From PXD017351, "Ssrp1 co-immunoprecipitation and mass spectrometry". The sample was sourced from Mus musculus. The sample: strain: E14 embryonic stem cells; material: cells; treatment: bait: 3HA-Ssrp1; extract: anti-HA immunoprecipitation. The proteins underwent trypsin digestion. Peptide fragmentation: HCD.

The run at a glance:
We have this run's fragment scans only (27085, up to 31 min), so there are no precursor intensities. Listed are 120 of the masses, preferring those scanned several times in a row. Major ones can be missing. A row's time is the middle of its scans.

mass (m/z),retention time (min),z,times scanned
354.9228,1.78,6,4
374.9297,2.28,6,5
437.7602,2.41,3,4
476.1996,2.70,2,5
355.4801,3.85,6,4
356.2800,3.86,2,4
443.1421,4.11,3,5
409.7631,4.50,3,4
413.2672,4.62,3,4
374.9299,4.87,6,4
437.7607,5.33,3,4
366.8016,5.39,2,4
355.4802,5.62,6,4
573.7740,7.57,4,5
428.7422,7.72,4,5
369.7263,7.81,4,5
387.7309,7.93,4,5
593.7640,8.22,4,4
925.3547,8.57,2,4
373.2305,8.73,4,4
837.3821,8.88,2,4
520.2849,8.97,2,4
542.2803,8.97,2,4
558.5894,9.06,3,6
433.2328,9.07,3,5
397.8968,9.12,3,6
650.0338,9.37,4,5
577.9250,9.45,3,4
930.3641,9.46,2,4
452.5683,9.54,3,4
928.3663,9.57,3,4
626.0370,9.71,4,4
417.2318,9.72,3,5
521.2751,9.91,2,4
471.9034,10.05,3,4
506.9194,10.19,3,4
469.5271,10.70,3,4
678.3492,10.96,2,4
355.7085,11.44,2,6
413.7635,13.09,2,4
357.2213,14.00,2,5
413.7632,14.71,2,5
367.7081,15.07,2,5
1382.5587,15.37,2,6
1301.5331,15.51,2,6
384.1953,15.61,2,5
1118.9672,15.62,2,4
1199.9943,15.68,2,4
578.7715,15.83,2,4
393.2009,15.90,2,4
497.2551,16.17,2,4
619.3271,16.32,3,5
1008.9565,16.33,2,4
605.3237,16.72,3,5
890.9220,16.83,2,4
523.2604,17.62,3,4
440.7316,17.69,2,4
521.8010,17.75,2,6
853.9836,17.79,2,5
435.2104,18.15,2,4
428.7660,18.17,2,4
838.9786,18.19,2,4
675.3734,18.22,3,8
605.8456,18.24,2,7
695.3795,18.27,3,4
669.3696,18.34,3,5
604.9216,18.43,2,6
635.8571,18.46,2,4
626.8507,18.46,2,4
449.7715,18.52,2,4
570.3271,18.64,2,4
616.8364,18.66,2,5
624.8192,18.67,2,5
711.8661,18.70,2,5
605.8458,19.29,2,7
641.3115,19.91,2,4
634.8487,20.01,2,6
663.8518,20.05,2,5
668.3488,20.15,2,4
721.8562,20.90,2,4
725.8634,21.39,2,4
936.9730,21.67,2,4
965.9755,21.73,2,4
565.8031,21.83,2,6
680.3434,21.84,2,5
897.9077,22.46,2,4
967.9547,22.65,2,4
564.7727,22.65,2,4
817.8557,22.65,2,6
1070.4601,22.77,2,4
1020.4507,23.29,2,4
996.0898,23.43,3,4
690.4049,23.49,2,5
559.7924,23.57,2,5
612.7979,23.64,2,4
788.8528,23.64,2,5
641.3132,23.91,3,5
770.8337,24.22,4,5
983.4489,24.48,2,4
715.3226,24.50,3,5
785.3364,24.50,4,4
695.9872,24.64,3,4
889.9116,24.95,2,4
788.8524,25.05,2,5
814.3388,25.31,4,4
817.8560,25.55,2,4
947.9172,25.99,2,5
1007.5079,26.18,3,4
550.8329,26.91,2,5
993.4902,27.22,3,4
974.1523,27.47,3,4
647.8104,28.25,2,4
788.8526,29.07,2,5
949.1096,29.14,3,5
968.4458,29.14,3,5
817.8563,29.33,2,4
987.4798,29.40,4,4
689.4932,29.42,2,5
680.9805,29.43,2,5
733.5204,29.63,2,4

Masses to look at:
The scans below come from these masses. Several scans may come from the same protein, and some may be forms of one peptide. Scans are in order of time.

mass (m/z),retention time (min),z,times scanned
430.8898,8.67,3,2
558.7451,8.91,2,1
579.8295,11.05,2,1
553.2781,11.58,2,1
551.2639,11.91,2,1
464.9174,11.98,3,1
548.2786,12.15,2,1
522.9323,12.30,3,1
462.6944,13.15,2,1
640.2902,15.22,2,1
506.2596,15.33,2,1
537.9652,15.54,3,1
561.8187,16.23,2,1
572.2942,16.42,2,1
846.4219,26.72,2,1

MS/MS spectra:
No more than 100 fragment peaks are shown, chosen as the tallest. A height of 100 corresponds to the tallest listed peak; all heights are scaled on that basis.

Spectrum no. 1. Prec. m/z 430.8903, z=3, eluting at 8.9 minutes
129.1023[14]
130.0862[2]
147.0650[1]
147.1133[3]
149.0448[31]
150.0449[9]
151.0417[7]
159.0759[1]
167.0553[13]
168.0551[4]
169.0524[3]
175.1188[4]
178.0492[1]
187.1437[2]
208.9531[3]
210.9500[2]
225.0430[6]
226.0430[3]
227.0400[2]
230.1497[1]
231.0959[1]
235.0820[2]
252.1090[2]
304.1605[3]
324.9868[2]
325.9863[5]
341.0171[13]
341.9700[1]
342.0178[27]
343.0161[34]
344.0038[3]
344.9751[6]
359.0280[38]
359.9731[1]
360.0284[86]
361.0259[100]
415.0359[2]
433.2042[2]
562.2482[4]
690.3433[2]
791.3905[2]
Fragment assignments: y1 = 175.1188; y2 = 304.1605; y3 = 433.2042; y4 = 562.2482; y5 = 690.3433; y6 = 791.3905; a2 = 230.1497
Proposed sequence: KEELTKEEER (fairly high)

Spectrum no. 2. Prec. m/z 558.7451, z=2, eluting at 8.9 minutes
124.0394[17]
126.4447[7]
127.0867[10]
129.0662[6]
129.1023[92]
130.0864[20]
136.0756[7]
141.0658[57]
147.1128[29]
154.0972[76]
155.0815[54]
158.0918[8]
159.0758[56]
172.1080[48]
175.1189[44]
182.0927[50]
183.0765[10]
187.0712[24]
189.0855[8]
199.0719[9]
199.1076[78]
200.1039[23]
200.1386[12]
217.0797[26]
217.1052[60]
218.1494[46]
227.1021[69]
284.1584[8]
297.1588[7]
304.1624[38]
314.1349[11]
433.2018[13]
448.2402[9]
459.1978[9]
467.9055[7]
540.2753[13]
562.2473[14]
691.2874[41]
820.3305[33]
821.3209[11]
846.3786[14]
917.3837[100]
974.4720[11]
Fragment assignments: y1 = 175.1189; y2 = 304.1624; y3 = 433.2018; y4 = 562.2473; y5 = 691.2874; y6 = 820.3305; y7 = 917.3837; y7^2+ = 459.1978; b2 = 200.1039; b3 = 297.1588; y1-17 = 158.0918; b2-18 = 182.0927; b2-17 = 183.0765; a2 = 172.1080
Proposed sequence: QAPEEEEER (high)

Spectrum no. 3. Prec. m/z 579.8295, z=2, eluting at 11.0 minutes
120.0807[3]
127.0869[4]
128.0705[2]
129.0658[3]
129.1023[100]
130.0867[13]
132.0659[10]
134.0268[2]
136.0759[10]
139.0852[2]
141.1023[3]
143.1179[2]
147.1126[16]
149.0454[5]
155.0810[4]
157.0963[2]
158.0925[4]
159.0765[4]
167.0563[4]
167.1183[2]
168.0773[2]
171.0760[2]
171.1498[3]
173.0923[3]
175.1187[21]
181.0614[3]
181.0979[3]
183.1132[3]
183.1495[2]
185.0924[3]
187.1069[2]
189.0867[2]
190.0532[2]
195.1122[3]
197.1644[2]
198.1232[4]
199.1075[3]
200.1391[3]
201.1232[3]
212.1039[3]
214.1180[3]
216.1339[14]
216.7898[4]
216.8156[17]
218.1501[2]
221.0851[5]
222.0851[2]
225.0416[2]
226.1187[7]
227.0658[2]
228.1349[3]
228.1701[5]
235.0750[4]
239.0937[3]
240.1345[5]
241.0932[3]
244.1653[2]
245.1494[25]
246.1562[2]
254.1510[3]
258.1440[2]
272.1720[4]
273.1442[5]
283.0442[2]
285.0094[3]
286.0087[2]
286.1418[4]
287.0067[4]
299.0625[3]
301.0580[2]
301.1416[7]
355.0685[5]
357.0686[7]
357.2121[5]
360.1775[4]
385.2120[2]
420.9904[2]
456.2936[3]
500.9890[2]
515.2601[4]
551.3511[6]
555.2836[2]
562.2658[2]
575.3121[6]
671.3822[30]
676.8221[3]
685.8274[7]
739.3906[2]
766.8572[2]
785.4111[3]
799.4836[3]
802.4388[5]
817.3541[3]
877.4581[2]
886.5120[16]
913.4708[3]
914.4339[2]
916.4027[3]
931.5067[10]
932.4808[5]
Fragment assignments: y1 = 147.1126; y5 = 575.3121; y7 = 802.4388; b2 = 228.1701; b3 = 357.2121; b7 = 785.4111; b8 = 913.4708; y1-18 = 129.1023; y1-17 = 130.0867
Proposed sequence: VKENLSNQVK (high)

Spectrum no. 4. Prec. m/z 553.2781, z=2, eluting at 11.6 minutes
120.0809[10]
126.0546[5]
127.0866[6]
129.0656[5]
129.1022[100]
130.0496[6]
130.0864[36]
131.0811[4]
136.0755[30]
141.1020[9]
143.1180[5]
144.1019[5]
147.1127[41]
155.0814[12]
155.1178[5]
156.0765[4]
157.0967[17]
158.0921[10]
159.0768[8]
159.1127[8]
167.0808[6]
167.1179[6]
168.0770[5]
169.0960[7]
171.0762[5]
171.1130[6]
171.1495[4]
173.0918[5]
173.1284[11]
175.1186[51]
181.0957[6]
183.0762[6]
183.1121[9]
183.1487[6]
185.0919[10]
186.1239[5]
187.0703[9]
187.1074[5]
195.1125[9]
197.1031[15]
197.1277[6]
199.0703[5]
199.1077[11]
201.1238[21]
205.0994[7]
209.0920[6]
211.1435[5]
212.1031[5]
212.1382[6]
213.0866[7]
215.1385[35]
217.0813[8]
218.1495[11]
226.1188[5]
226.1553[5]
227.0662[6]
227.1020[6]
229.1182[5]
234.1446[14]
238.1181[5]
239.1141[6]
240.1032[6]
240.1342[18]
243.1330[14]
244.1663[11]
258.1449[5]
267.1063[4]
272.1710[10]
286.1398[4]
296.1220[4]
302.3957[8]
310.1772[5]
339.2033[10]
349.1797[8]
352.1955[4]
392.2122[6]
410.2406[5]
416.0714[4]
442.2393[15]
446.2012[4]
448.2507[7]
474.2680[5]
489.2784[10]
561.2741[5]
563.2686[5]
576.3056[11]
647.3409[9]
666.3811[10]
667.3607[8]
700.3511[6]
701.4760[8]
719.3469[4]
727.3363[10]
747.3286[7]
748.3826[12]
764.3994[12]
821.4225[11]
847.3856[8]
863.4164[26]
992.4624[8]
Fragment assignments: y1 = 175.1186; y3 = 349.1797; y4 = 448.2507; y5 = 576.3056; y6 = 647.3409; y7 = 748.3826; y8 = 863.4164; y9 = 992.4624; b2 = 243.1330; y1-17 = 158.0921; a2 = 215.1385
Proposed sequence: LEDTAQVSSR (high)

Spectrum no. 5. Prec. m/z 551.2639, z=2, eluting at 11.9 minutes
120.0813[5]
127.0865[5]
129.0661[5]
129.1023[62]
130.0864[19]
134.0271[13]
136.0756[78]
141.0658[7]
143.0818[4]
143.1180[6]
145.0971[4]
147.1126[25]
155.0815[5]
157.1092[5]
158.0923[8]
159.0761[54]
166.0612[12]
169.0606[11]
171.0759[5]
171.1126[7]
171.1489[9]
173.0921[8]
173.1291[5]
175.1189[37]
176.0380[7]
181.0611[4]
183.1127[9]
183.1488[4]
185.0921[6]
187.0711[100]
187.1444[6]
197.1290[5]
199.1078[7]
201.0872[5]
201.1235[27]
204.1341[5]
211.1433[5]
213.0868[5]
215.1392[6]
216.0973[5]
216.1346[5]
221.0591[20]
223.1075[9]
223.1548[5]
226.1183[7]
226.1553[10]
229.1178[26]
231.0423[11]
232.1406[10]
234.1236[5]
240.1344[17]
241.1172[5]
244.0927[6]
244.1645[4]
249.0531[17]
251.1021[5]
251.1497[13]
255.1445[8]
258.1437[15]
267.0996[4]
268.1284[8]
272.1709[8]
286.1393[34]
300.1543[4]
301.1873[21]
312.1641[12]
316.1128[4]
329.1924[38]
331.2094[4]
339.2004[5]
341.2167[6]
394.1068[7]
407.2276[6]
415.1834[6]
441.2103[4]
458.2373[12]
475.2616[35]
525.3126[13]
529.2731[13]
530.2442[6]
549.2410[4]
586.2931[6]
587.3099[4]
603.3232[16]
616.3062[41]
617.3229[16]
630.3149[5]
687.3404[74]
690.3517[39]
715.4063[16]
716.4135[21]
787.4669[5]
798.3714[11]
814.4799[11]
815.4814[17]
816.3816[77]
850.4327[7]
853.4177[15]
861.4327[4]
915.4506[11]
Fragment assignments: y1 = 175.1189; y2 = 272.1709; y3 = 329.1924; y4 = 458.2373; y5 = 529.2731; y6 = 616.3062; y7 = 687.3404; y8 = 816.3816; y9 = 915.4506; b2 = 187.0711; b3 = 286.1393; b4 = 415.1834; y1-18 = 157.1092; y1-17 = 158.0923; y2-17 = 255.1445; y3-17 = 312.1641; y4-17 = 441.2103; y8-18 = 798.3714; b2-18 = 169.0606; b3-18 = 268.1284; a2 = 159.0761; a3 = 258.1437; int(GP-28) = 127.0865; int(AV-28) = 143.1180; int(GP) = 155.0815; int(AV) = 171.1126; int(EA-28) = 173.0921; int(EA) = 201.0872; int(VE-28) = 201.1235; int(VE) = 229.1178; int(AVE) = 300.1543
Proposed sequence: DAVEASAEGPR (high)

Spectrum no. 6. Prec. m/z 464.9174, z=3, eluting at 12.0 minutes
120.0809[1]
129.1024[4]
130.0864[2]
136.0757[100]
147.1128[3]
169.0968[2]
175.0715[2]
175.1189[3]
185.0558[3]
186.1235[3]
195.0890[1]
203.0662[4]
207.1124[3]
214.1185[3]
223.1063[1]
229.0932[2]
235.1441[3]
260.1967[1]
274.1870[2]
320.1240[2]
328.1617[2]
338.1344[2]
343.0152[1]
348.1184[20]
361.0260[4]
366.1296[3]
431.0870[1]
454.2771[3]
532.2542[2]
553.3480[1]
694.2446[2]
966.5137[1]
Fragment assignments: y1 = 147.1128; y2 = 260.1967; y4 = 454.2771; y5 = 553.3480; y9 = 966.5137; b2 = 214.1185; b3 = 328.1617; y1-18 = 129.1024; y1-17 = 130.0864; a2 = 186.1235
Proposed sequence: VNNVNGNQVGHIK (fairly high)

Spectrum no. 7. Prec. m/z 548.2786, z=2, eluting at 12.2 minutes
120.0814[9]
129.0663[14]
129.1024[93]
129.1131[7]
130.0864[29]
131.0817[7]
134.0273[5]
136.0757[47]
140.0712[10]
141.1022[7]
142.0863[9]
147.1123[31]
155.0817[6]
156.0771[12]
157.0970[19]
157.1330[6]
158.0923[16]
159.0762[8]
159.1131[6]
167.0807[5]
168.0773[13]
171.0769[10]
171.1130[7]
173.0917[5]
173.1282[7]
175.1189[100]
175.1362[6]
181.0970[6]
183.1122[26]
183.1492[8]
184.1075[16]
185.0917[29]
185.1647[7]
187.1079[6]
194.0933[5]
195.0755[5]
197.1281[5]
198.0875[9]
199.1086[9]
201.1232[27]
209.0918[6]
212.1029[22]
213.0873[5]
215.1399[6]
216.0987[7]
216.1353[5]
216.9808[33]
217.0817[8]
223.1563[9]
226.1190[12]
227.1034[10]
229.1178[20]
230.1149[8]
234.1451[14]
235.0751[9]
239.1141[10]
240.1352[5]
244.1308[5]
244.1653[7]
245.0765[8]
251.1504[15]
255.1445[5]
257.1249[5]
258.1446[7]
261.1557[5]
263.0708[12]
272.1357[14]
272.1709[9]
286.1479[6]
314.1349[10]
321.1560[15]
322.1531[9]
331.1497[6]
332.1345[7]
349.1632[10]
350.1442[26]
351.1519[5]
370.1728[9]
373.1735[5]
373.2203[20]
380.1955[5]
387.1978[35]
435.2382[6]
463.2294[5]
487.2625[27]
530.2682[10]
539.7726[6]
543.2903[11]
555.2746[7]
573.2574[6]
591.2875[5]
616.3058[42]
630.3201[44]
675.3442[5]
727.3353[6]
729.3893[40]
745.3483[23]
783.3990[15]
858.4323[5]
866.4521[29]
Fragment assignments: y1 = 175.1189; y3 = 373.2203; y4 = 487.2625; y5 = 616.3058; y6 = 729.3893; y7 = 866.4521; b2 = 230.1149; y1-17 = 158.0923; b2-18 = 212.1029; b2-17 = 213.0873; b3-18 = 349.1632; b3-17 = 350.1442; b4-17 = 463.2294; b5-18 = 591.2875; precursor-17^2+ = 539.7726; int(HLE) = 380.1955; immonium R = 129.1131
Proposed sequence: QTHLENPTR (high)

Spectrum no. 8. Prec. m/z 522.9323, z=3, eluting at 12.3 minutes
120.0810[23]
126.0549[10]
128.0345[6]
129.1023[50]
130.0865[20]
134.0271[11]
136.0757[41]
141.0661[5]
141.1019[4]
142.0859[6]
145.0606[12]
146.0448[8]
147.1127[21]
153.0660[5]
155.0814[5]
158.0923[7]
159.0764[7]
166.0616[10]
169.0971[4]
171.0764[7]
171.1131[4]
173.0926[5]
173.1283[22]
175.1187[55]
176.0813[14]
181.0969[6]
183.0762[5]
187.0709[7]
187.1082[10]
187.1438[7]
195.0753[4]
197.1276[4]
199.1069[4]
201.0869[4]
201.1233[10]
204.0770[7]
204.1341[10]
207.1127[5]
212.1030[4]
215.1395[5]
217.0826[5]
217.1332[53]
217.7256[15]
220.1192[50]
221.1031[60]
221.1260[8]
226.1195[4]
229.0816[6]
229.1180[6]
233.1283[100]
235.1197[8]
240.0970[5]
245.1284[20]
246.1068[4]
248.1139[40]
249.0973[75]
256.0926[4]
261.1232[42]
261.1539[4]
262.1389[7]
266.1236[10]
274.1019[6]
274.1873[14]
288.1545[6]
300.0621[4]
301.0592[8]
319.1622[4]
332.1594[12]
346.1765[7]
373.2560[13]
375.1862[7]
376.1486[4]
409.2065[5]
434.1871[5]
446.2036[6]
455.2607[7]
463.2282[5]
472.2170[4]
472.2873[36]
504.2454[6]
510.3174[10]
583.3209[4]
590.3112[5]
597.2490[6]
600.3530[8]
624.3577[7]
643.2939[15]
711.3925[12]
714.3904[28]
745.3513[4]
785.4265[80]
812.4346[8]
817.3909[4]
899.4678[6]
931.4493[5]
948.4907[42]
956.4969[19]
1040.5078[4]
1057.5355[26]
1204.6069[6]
Fragment assignments: y1 = 175.1187; y2 = 274.1873; y3 = 373.2560; y4 = 510.3174; y5 = 624.3577; y6 = 711.3925; y7 = 812.4346; y8 = 899.4678; y9 = 956.4969; y10 = 1057.5355; y11 = 1204.6069; b2 = 266.1236; b9^2+ = 472.2170; y1-17 = 158.0923; y10-17 = 1040.5078; b2-18 = 248.1139; b2-17 = 249.0973; int(TGS) = 246.1068; int(PFT) = 346.1765; immonium F = 120.0810
Proposed sequence: QHPFTGSTSNHVVR (high)

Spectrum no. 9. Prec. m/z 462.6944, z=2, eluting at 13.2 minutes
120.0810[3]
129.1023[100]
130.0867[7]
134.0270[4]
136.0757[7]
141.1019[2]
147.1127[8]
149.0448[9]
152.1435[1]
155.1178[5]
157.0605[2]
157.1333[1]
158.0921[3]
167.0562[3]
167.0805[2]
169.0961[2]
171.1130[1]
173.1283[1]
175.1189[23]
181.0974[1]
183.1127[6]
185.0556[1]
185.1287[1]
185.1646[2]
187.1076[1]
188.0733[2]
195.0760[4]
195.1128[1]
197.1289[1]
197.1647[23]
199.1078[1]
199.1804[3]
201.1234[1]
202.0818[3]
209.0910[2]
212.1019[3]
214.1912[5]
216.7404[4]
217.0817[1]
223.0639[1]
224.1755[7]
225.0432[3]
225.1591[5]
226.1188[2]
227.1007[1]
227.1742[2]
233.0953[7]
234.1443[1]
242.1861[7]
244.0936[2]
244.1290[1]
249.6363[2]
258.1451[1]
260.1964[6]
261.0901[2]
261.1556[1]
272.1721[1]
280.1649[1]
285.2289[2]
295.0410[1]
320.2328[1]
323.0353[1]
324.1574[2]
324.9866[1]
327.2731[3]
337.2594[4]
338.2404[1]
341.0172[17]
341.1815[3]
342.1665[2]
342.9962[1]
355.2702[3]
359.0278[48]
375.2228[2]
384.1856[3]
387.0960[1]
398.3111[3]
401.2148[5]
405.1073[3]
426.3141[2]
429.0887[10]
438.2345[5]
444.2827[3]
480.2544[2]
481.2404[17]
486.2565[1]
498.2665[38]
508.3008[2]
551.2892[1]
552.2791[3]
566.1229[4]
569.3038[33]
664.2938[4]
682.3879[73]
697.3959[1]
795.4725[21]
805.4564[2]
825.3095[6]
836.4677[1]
Fragment assignments: y1 = 147.1127; y2 = 260.1964; y3 = 375.2228; y5 = 664.2938; y6 = 825.3095; b2 = 261.0901; y1-18 = 129.1023; y1-17 = 130.0867; y2-18 = 242.1861; y4-17 = 486.2565; a2 = 233.0953
Proposed sequence: VC[+58.0055]C[+58.0055]QDIK (fairly high)

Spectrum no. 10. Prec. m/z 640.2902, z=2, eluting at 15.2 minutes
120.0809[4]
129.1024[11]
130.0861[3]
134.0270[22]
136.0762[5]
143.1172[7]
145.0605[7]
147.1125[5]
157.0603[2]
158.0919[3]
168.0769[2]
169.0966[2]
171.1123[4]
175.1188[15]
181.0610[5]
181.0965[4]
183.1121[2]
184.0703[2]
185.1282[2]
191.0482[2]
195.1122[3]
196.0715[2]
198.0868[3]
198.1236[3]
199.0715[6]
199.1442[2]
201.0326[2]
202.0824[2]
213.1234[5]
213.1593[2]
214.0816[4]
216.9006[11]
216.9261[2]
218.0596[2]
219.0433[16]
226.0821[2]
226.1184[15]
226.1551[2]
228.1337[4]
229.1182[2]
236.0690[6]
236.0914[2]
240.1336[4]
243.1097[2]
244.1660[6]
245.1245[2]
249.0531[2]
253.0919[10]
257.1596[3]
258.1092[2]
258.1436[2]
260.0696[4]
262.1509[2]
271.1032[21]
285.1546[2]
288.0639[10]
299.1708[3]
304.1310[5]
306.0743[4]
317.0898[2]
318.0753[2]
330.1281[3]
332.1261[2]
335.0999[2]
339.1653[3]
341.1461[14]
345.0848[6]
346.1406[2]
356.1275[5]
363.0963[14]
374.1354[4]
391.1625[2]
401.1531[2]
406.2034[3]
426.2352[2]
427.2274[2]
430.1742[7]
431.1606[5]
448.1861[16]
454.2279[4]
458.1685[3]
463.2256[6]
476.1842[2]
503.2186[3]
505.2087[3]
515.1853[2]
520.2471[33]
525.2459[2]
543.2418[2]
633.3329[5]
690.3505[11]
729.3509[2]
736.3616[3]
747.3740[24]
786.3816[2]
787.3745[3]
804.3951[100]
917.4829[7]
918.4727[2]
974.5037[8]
Fragment assignments: y1 = 175.1188; y2 = 262.1509; y4 = 406.2034; y5 = 463.2256; y6 = 520.2471; y7 = 633.3329; y8 = 690.3505; y9 = 747.3740; y10 = 804.3951; y11 = 917.4829; y12 = 974.5037; b2 = 145.0605; b3 = 306.0743; b4 = 363.0963; b5 = 476.1842; y1-17 = 158.0919; y2-17 = 245.1245; y6-17 = 503.2186; y10-18 = 786.3816; y10-17 = 787.3745; b3-18 = 288.0639; b4-18 = 345.0848; b5-18 = 458.1685; a4 = 335.0999; a5 = 448.1861; int(GI-28) = 143.1172; int(GI) = 171.1123; int(GGS-18) = 184.0703; int(C[+58.0055]G-28) = 191.0482; int(GGS) = 202.0824; int(C[+58.0055]G) = 219.0433; int(GIG) = 228.1337; int(SC[+58.0055]) = 249.0531; int(GIGG) = 285.1546; int(C[+58.0055]GI) = 332.1261
Proposed sequence: GSC[+58.0055]GIGGGIGGGSSR (fairly high)

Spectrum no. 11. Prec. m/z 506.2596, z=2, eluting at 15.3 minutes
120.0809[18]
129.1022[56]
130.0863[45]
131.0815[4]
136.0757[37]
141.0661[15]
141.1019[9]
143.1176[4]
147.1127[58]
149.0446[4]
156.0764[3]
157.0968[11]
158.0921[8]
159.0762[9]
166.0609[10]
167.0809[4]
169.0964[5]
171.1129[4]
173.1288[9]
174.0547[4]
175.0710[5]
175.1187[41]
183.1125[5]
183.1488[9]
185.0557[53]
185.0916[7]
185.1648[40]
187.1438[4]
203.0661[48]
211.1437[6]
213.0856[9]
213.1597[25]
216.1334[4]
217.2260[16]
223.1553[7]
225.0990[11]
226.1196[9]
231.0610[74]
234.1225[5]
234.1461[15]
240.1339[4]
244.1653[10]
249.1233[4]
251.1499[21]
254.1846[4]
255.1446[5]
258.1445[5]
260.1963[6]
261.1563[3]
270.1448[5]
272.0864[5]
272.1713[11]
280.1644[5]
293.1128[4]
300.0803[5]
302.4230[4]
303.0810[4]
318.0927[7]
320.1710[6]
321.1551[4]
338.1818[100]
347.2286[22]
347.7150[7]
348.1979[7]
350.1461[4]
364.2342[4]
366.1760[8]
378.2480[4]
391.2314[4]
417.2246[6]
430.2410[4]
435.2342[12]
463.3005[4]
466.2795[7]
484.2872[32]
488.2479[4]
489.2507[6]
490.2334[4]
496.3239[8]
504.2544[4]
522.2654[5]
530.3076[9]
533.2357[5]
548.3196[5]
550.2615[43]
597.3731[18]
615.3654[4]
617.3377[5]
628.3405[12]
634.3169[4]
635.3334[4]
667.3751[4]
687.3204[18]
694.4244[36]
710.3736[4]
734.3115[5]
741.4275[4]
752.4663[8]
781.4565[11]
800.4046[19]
Fragment assignments: y1 = 147.1127; y2 = 260.1963; y3 = 347.2286; y4 = 484.2872; y5 = 597.3731; y6 = 694.4244; y6^2+ = 347.7150; y7 = 781.4565; y7^2+ = 391.2314; b2 = 231.0610; b3 = 318.0927; y1-18 = 129.1022; y1-17 = 130.0863; y4-18 = 466.2795; b3-18 = 300.0803; b7-18 = 734.3115; a2 = 203.0661; int(LHS-18) = 320.1710; int(LHS) = 338.1818; int(SPLH) = 435.2342; int(PLHSI) = 548.3196
Proposed sequence: DDSPLHSIK (high)

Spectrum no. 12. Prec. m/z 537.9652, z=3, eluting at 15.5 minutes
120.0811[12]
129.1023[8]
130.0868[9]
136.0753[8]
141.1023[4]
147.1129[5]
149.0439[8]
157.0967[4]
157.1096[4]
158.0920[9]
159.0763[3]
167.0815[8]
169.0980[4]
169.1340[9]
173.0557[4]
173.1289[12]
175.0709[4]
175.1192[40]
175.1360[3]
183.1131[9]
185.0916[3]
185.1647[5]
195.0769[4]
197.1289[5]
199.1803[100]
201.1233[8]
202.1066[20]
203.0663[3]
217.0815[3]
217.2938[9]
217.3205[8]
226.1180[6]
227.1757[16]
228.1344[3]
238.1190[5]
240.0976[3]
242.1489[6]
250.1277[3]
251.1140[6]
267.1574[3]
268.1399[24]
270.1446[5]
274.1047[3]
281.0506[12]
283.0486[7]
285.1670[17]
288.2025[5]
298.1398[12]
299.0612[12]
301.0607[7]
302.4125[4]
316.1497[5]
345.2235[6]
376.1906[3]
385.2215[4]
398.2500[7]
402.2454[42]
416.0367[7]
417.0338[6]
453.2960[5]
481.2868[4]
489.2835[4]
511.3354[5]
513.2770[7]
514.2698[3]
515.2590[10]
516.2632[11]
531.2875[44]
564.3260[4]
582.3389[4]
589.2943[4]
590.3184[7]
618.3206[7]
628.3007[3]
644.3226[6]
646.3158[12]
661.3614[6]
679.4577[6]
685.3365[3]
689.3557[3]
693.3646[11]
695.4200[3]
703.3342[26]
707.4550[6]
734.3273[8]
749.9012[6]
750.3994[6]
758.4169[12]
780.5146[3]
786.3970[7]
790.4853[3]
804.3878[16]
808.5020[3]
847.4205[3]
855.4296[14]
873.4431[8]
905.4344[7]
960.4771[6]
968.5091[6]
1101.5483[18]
Fragment assignments: y1 = 175.1192; y2 = 288.2025; y3 = 345.2235; y4 = 402.2454; y5 = 531.2875; y6 = 646.3158; y7 = 703.3342; y8 = 804.3878; y9 = 905.4344; y11 = 1101.5483; y13^2+ = 693.3646; y14^2+ = 749.9012; b2 = 227.1757; b4 = 511.3354; b6 = 707.4550; b7 = 808.5020; y1-18 = 157.1096; y1-17 = 158.0920; y4-17 = 385.2215; y5-18 = 513.2770; y6-18 = 628.3007; b7-18 = 790.4853; a2 = 199.1803; a6 = 679.4577; int(TG) = 159.0763; int(PV-28) = 169.1340; int(GD) = 173.0557; int(VT-28) = 173.1289; int(VT-18) = 183.1131; int(PV) = 197.1289; int(VT) = 201.1233; int(GGL) = 228.1344; int(IQ) = 242.1489; int(TGD) = 274.1047; int(QR) = 285.1670; int(IQR) = 398.2500; int(QRPV) = 481.2868; y14^2+ M+1 = 750.3994
Proposed sequence: IIQRPVTTGDEGGLR (high)

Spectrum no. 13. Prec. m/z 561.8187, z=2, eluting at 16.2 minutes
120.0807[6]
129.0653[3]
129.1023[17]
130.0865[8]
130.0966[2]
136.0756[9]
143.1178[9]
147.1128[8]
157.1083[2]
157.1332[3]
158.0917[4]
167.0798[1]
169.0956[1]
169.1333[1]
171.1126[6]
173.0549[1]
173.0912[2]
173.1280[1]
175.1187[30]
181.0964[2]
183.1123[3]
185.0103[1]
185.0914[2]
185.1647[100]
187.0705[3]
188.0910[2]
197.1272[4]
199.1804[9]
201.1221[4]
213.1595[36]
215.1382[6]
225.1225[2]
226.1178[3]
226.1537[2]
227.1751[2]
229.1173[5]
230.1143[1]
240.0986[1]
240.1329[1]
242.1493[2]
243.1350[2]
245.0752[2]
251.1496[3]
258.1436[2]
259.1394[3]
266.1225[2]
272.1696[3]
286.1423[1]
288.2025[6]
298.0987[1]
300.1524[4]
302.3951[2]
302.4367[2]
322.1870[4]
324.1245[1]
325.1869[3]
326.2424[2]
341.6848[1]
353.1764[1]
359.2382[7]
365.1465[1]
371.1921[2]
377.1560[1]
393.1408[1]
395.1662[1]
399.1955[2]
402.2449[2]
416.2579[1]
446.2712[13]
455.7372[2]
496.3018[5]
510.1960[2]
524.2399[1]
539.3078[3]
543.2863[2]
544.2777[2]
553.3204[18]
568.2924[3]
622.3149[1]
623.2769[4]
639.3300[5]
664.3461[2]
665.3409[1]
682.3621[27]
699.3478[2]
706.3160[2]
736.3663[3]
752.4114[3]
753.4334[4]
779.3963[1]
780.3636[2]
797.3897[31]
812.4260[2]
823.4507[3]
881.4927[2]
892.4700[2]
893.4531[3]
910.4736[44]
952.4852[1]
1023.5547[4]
Fragment assignments: y1 = 175.1187; y2 = 288.2025; y3 = 359.2382; y4 = 496.3018; y5 = 553.3204; y6 = 682.3621; y6^2+ = 341.6848; y7 = 797.3897; y7^2+ = 399.1955; y8 = 910.4736; y8^2+ = 455.7372; y9 = 1023.5547; b2 = 213.1595; b3 = 326.2424; y1-18 = 157.1083; y1-17 = 158.0917; y6-18 = 664.3461; y6-17 = 665.3409; y7-17 = 780.3636; y8-18 = 892.4700; y8-17 = 893.4531; a2 = 185.1647; int(EG) = 187.0705; int(IL-28) = 199.1804; int(LD-28) = 201.1221; int(IL) = 227.1751; int(LD) = 229.1173; int(DE) = 245.0752; int(GHA) = 266.1225; int(HAI) = 322.1870; int(EGHA) = 395.1662
Proposed sequence: VILDEGHAIR (high)

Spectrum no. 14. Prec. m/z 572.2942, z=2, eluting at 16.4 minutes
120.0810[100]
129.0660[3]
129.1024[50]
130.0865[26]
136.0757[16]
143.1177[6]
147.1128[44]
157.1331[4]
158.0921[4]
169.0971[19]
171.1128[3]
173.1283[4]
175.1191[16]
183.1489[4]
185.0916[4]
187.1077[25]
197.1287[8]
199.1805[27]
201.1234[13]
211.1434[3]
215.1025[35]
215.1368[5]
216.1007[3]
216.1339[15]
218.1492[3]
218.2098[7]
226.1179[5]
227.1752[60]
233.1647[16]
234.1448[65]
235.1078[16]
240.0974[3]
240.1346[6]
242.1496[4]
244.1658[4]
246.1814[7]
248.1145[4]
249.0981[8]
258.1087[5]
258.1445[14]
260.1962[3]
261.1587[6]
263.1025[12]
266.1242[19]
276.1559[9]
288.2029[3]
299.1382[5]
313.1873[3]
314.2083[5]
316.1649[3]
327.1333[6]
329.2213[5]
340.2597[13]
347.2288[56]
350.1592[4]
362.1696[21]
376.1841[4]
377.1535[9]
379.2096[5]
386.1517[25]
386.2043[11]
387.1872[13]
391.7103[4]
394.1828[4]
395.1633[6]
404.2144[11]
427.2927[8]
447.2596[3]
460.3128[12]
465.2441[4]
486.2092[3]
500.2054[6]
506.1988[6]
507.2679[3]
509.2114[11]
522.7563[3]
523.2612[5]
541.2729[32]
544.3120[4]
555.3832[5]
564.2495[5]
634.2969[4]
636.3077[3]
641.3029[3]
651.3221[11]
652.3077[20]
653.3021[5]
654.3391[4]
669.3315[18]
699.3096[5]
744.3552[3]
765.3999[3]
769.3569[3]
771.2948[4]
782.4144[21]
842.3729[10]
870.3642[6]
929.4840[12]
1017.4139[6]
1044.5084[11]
Fragment assignments: y1 = 147.1128; y2 = 276.1559; y3 = 404.2144; y4 = 541.2729; y5 = 669.3315; y6 = 782.4144; y6^2+ = 391.7103; y7 = 929.4840; y7^2+ = 465.2441; y8 = 1044.5084; y8^2+ = 522.7563; b2 = 215.1025; b3 = 362.1696; y1-18 = 129.1024; y1-17 = 130.0865; y2-18 = 258.1445; y3-18 = 386.2043; y3-17 = 387.1872; y4-18 = 523.2612; y5-18 = 651.3221; y5-17 = 652.3077; a2 = 187.1077; int(DFL) = 376.1841; int(LQH) = 379.2096; int(QHQ) = 394.1828; int(LQHQ) = 507.2679; immonium F = 120.0810
Proposed sequence: VDFLQHQEK (high)

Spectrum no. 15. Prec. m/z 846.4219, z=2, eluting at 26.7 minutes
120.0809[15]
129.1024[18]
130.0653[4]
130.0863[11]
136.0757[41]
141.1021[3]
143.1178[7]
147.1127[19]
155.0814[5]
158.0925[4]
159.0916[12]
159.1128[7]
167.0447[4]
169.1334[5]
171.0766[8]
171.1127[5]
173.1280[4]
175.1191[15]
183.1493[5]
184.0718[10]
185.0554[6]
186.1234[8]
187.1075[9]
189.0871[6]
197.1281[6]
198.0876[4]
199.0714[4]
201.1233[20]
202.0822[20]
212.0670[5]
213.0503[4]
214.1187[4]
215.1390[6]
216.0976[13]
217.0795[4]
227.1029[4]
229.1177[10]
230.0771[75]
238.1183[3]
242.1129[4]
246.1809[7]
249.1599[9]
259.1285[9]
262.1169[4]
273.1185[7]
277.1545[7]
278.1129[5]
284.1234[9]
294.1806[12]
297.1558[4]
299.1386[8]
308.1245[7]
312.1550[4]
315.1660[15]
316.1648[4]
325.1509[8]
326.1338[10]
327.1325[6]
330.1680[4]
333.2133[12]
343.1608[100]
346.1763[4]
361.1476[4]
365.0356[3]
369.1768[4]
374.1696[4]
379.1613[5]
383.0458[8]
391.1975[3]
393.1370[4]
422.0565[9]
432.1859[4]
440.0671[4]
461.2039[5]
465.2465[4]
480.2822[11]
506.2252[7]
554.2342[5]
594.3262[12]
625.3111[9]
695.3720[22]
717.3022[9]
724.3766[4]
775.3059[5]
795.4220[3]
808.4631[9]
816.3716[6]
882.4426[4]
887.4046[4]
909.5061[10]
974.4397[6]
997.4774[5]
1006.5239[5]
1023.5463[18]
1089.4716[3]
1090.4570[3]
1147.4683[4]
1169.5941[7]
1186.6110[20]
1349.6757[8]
Fragment assignments: y1 = 147.1127; y2 = 246.1809; y3 = 333.2133; y4 = 480.2822; y5 = 594.3262; y6 = 695.3720; y7 = 808.4631; y8 = 909.5061; y9 = 1023.5463; y10 = 1186.6110; y11 = 1349.6757; b2 = 230.0771; b3 = 343.1608; b4 = 506.2252; y1-18 = 129.1024; y1-17 = 130.0863; y9-17 = 1006.5239; y10-17 = 1169.5941; b2-18 = 212.0670; b2-17 = 213.0503; b3-18 = 325.1509; b3-17 = 326.1338; a2 = 202.0822; a3 = 315.1660; int(SV-28) = 159.1128; int(SV) = 187.1075; int(TI-18) = 197.1281; int(NT-18) = 198.0876; int(DL-28) = 201.1233; int(TI) = 215.1390; int(NT) = 216.0976; int(DL) = 229.1177; int(LY-28) = 249.1599; int(NF) = 262.1169; int(LY) = 277.1545; int(YN) = 278.1129; int(YY-28) = 299.1386; int(YY) = 327.1325; int(YNT) = 379.1613; immonium F = 120.0809; immonium Y = 136.0757
Proposed sequence: NDLYYNTITNFSVK (high)

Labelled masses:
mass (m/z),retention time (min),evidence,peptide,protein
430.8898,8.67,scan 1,KEELTKEEER,Rbm26
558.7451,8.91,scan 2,QAPEEEEER,Ftsj3
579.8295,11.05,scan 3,VKENLSNQVK,Mdm1
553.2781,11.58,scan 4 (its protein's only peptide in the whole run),LEDTAQVSSR,Morc1 (rests on one peptide)
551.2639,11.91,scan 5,DAVEASAEGPR,Tfe3
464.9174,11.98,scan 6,VNNVNGNQVGHIK,Hltf
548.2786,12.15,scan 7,QTHLENPTR,Tfe3
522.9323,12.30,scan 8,QHPFTGSTSNHVVR,Pkp4
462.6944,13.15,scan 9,VC[+58.0055]C[+58.0055]QDIK,Ftsj3
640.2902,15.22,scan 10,GSC[+58.0055]GIGGGIGGGSSR,"KRT16 of Homo sapiens (or a close relative), a contaminant"
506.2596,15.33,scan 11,DDSPLHSIK,Hltf
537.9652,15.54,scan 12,IIQRPVTTGDEGGLR,Hltf
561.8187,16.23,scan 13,VILDEGHAIR,Hltf
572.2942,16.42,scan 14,VDFLQHQEK,Rbm26
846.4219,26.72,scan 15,NDLYYNTITNFSVK,Hltf

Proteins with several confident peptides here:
- Scans 1 and 14: 2 peptides of RNA-binding protein 26 (Rbm26, Q6NZN0). These scans cover residues 95-103 and 107-116 of its 1012 residues.
- Scans 2 and 9: 2 peptides of pre-rRNA 2'-O-ribose RNA methyltransferase FTSJ3 (Ftsj3, Q9DBE9). These scans cover residues 292-298 and 353-361 of its 838 residues.
- Scans 5 and 7: 2 peptides of Transcription factor E3 (Tfe3, Q64092). These scans cover residues 10-20 and 179-187 of its 572 residues.
- Scans 6, 11, 12, 13 and 15: 5 peptides of Helicase-like transcription factor (Hltf, Q6PCN7). These scans cover residues 100-112, 268-281, 536-544, 548-557 and 611-625 of its 1003 residues.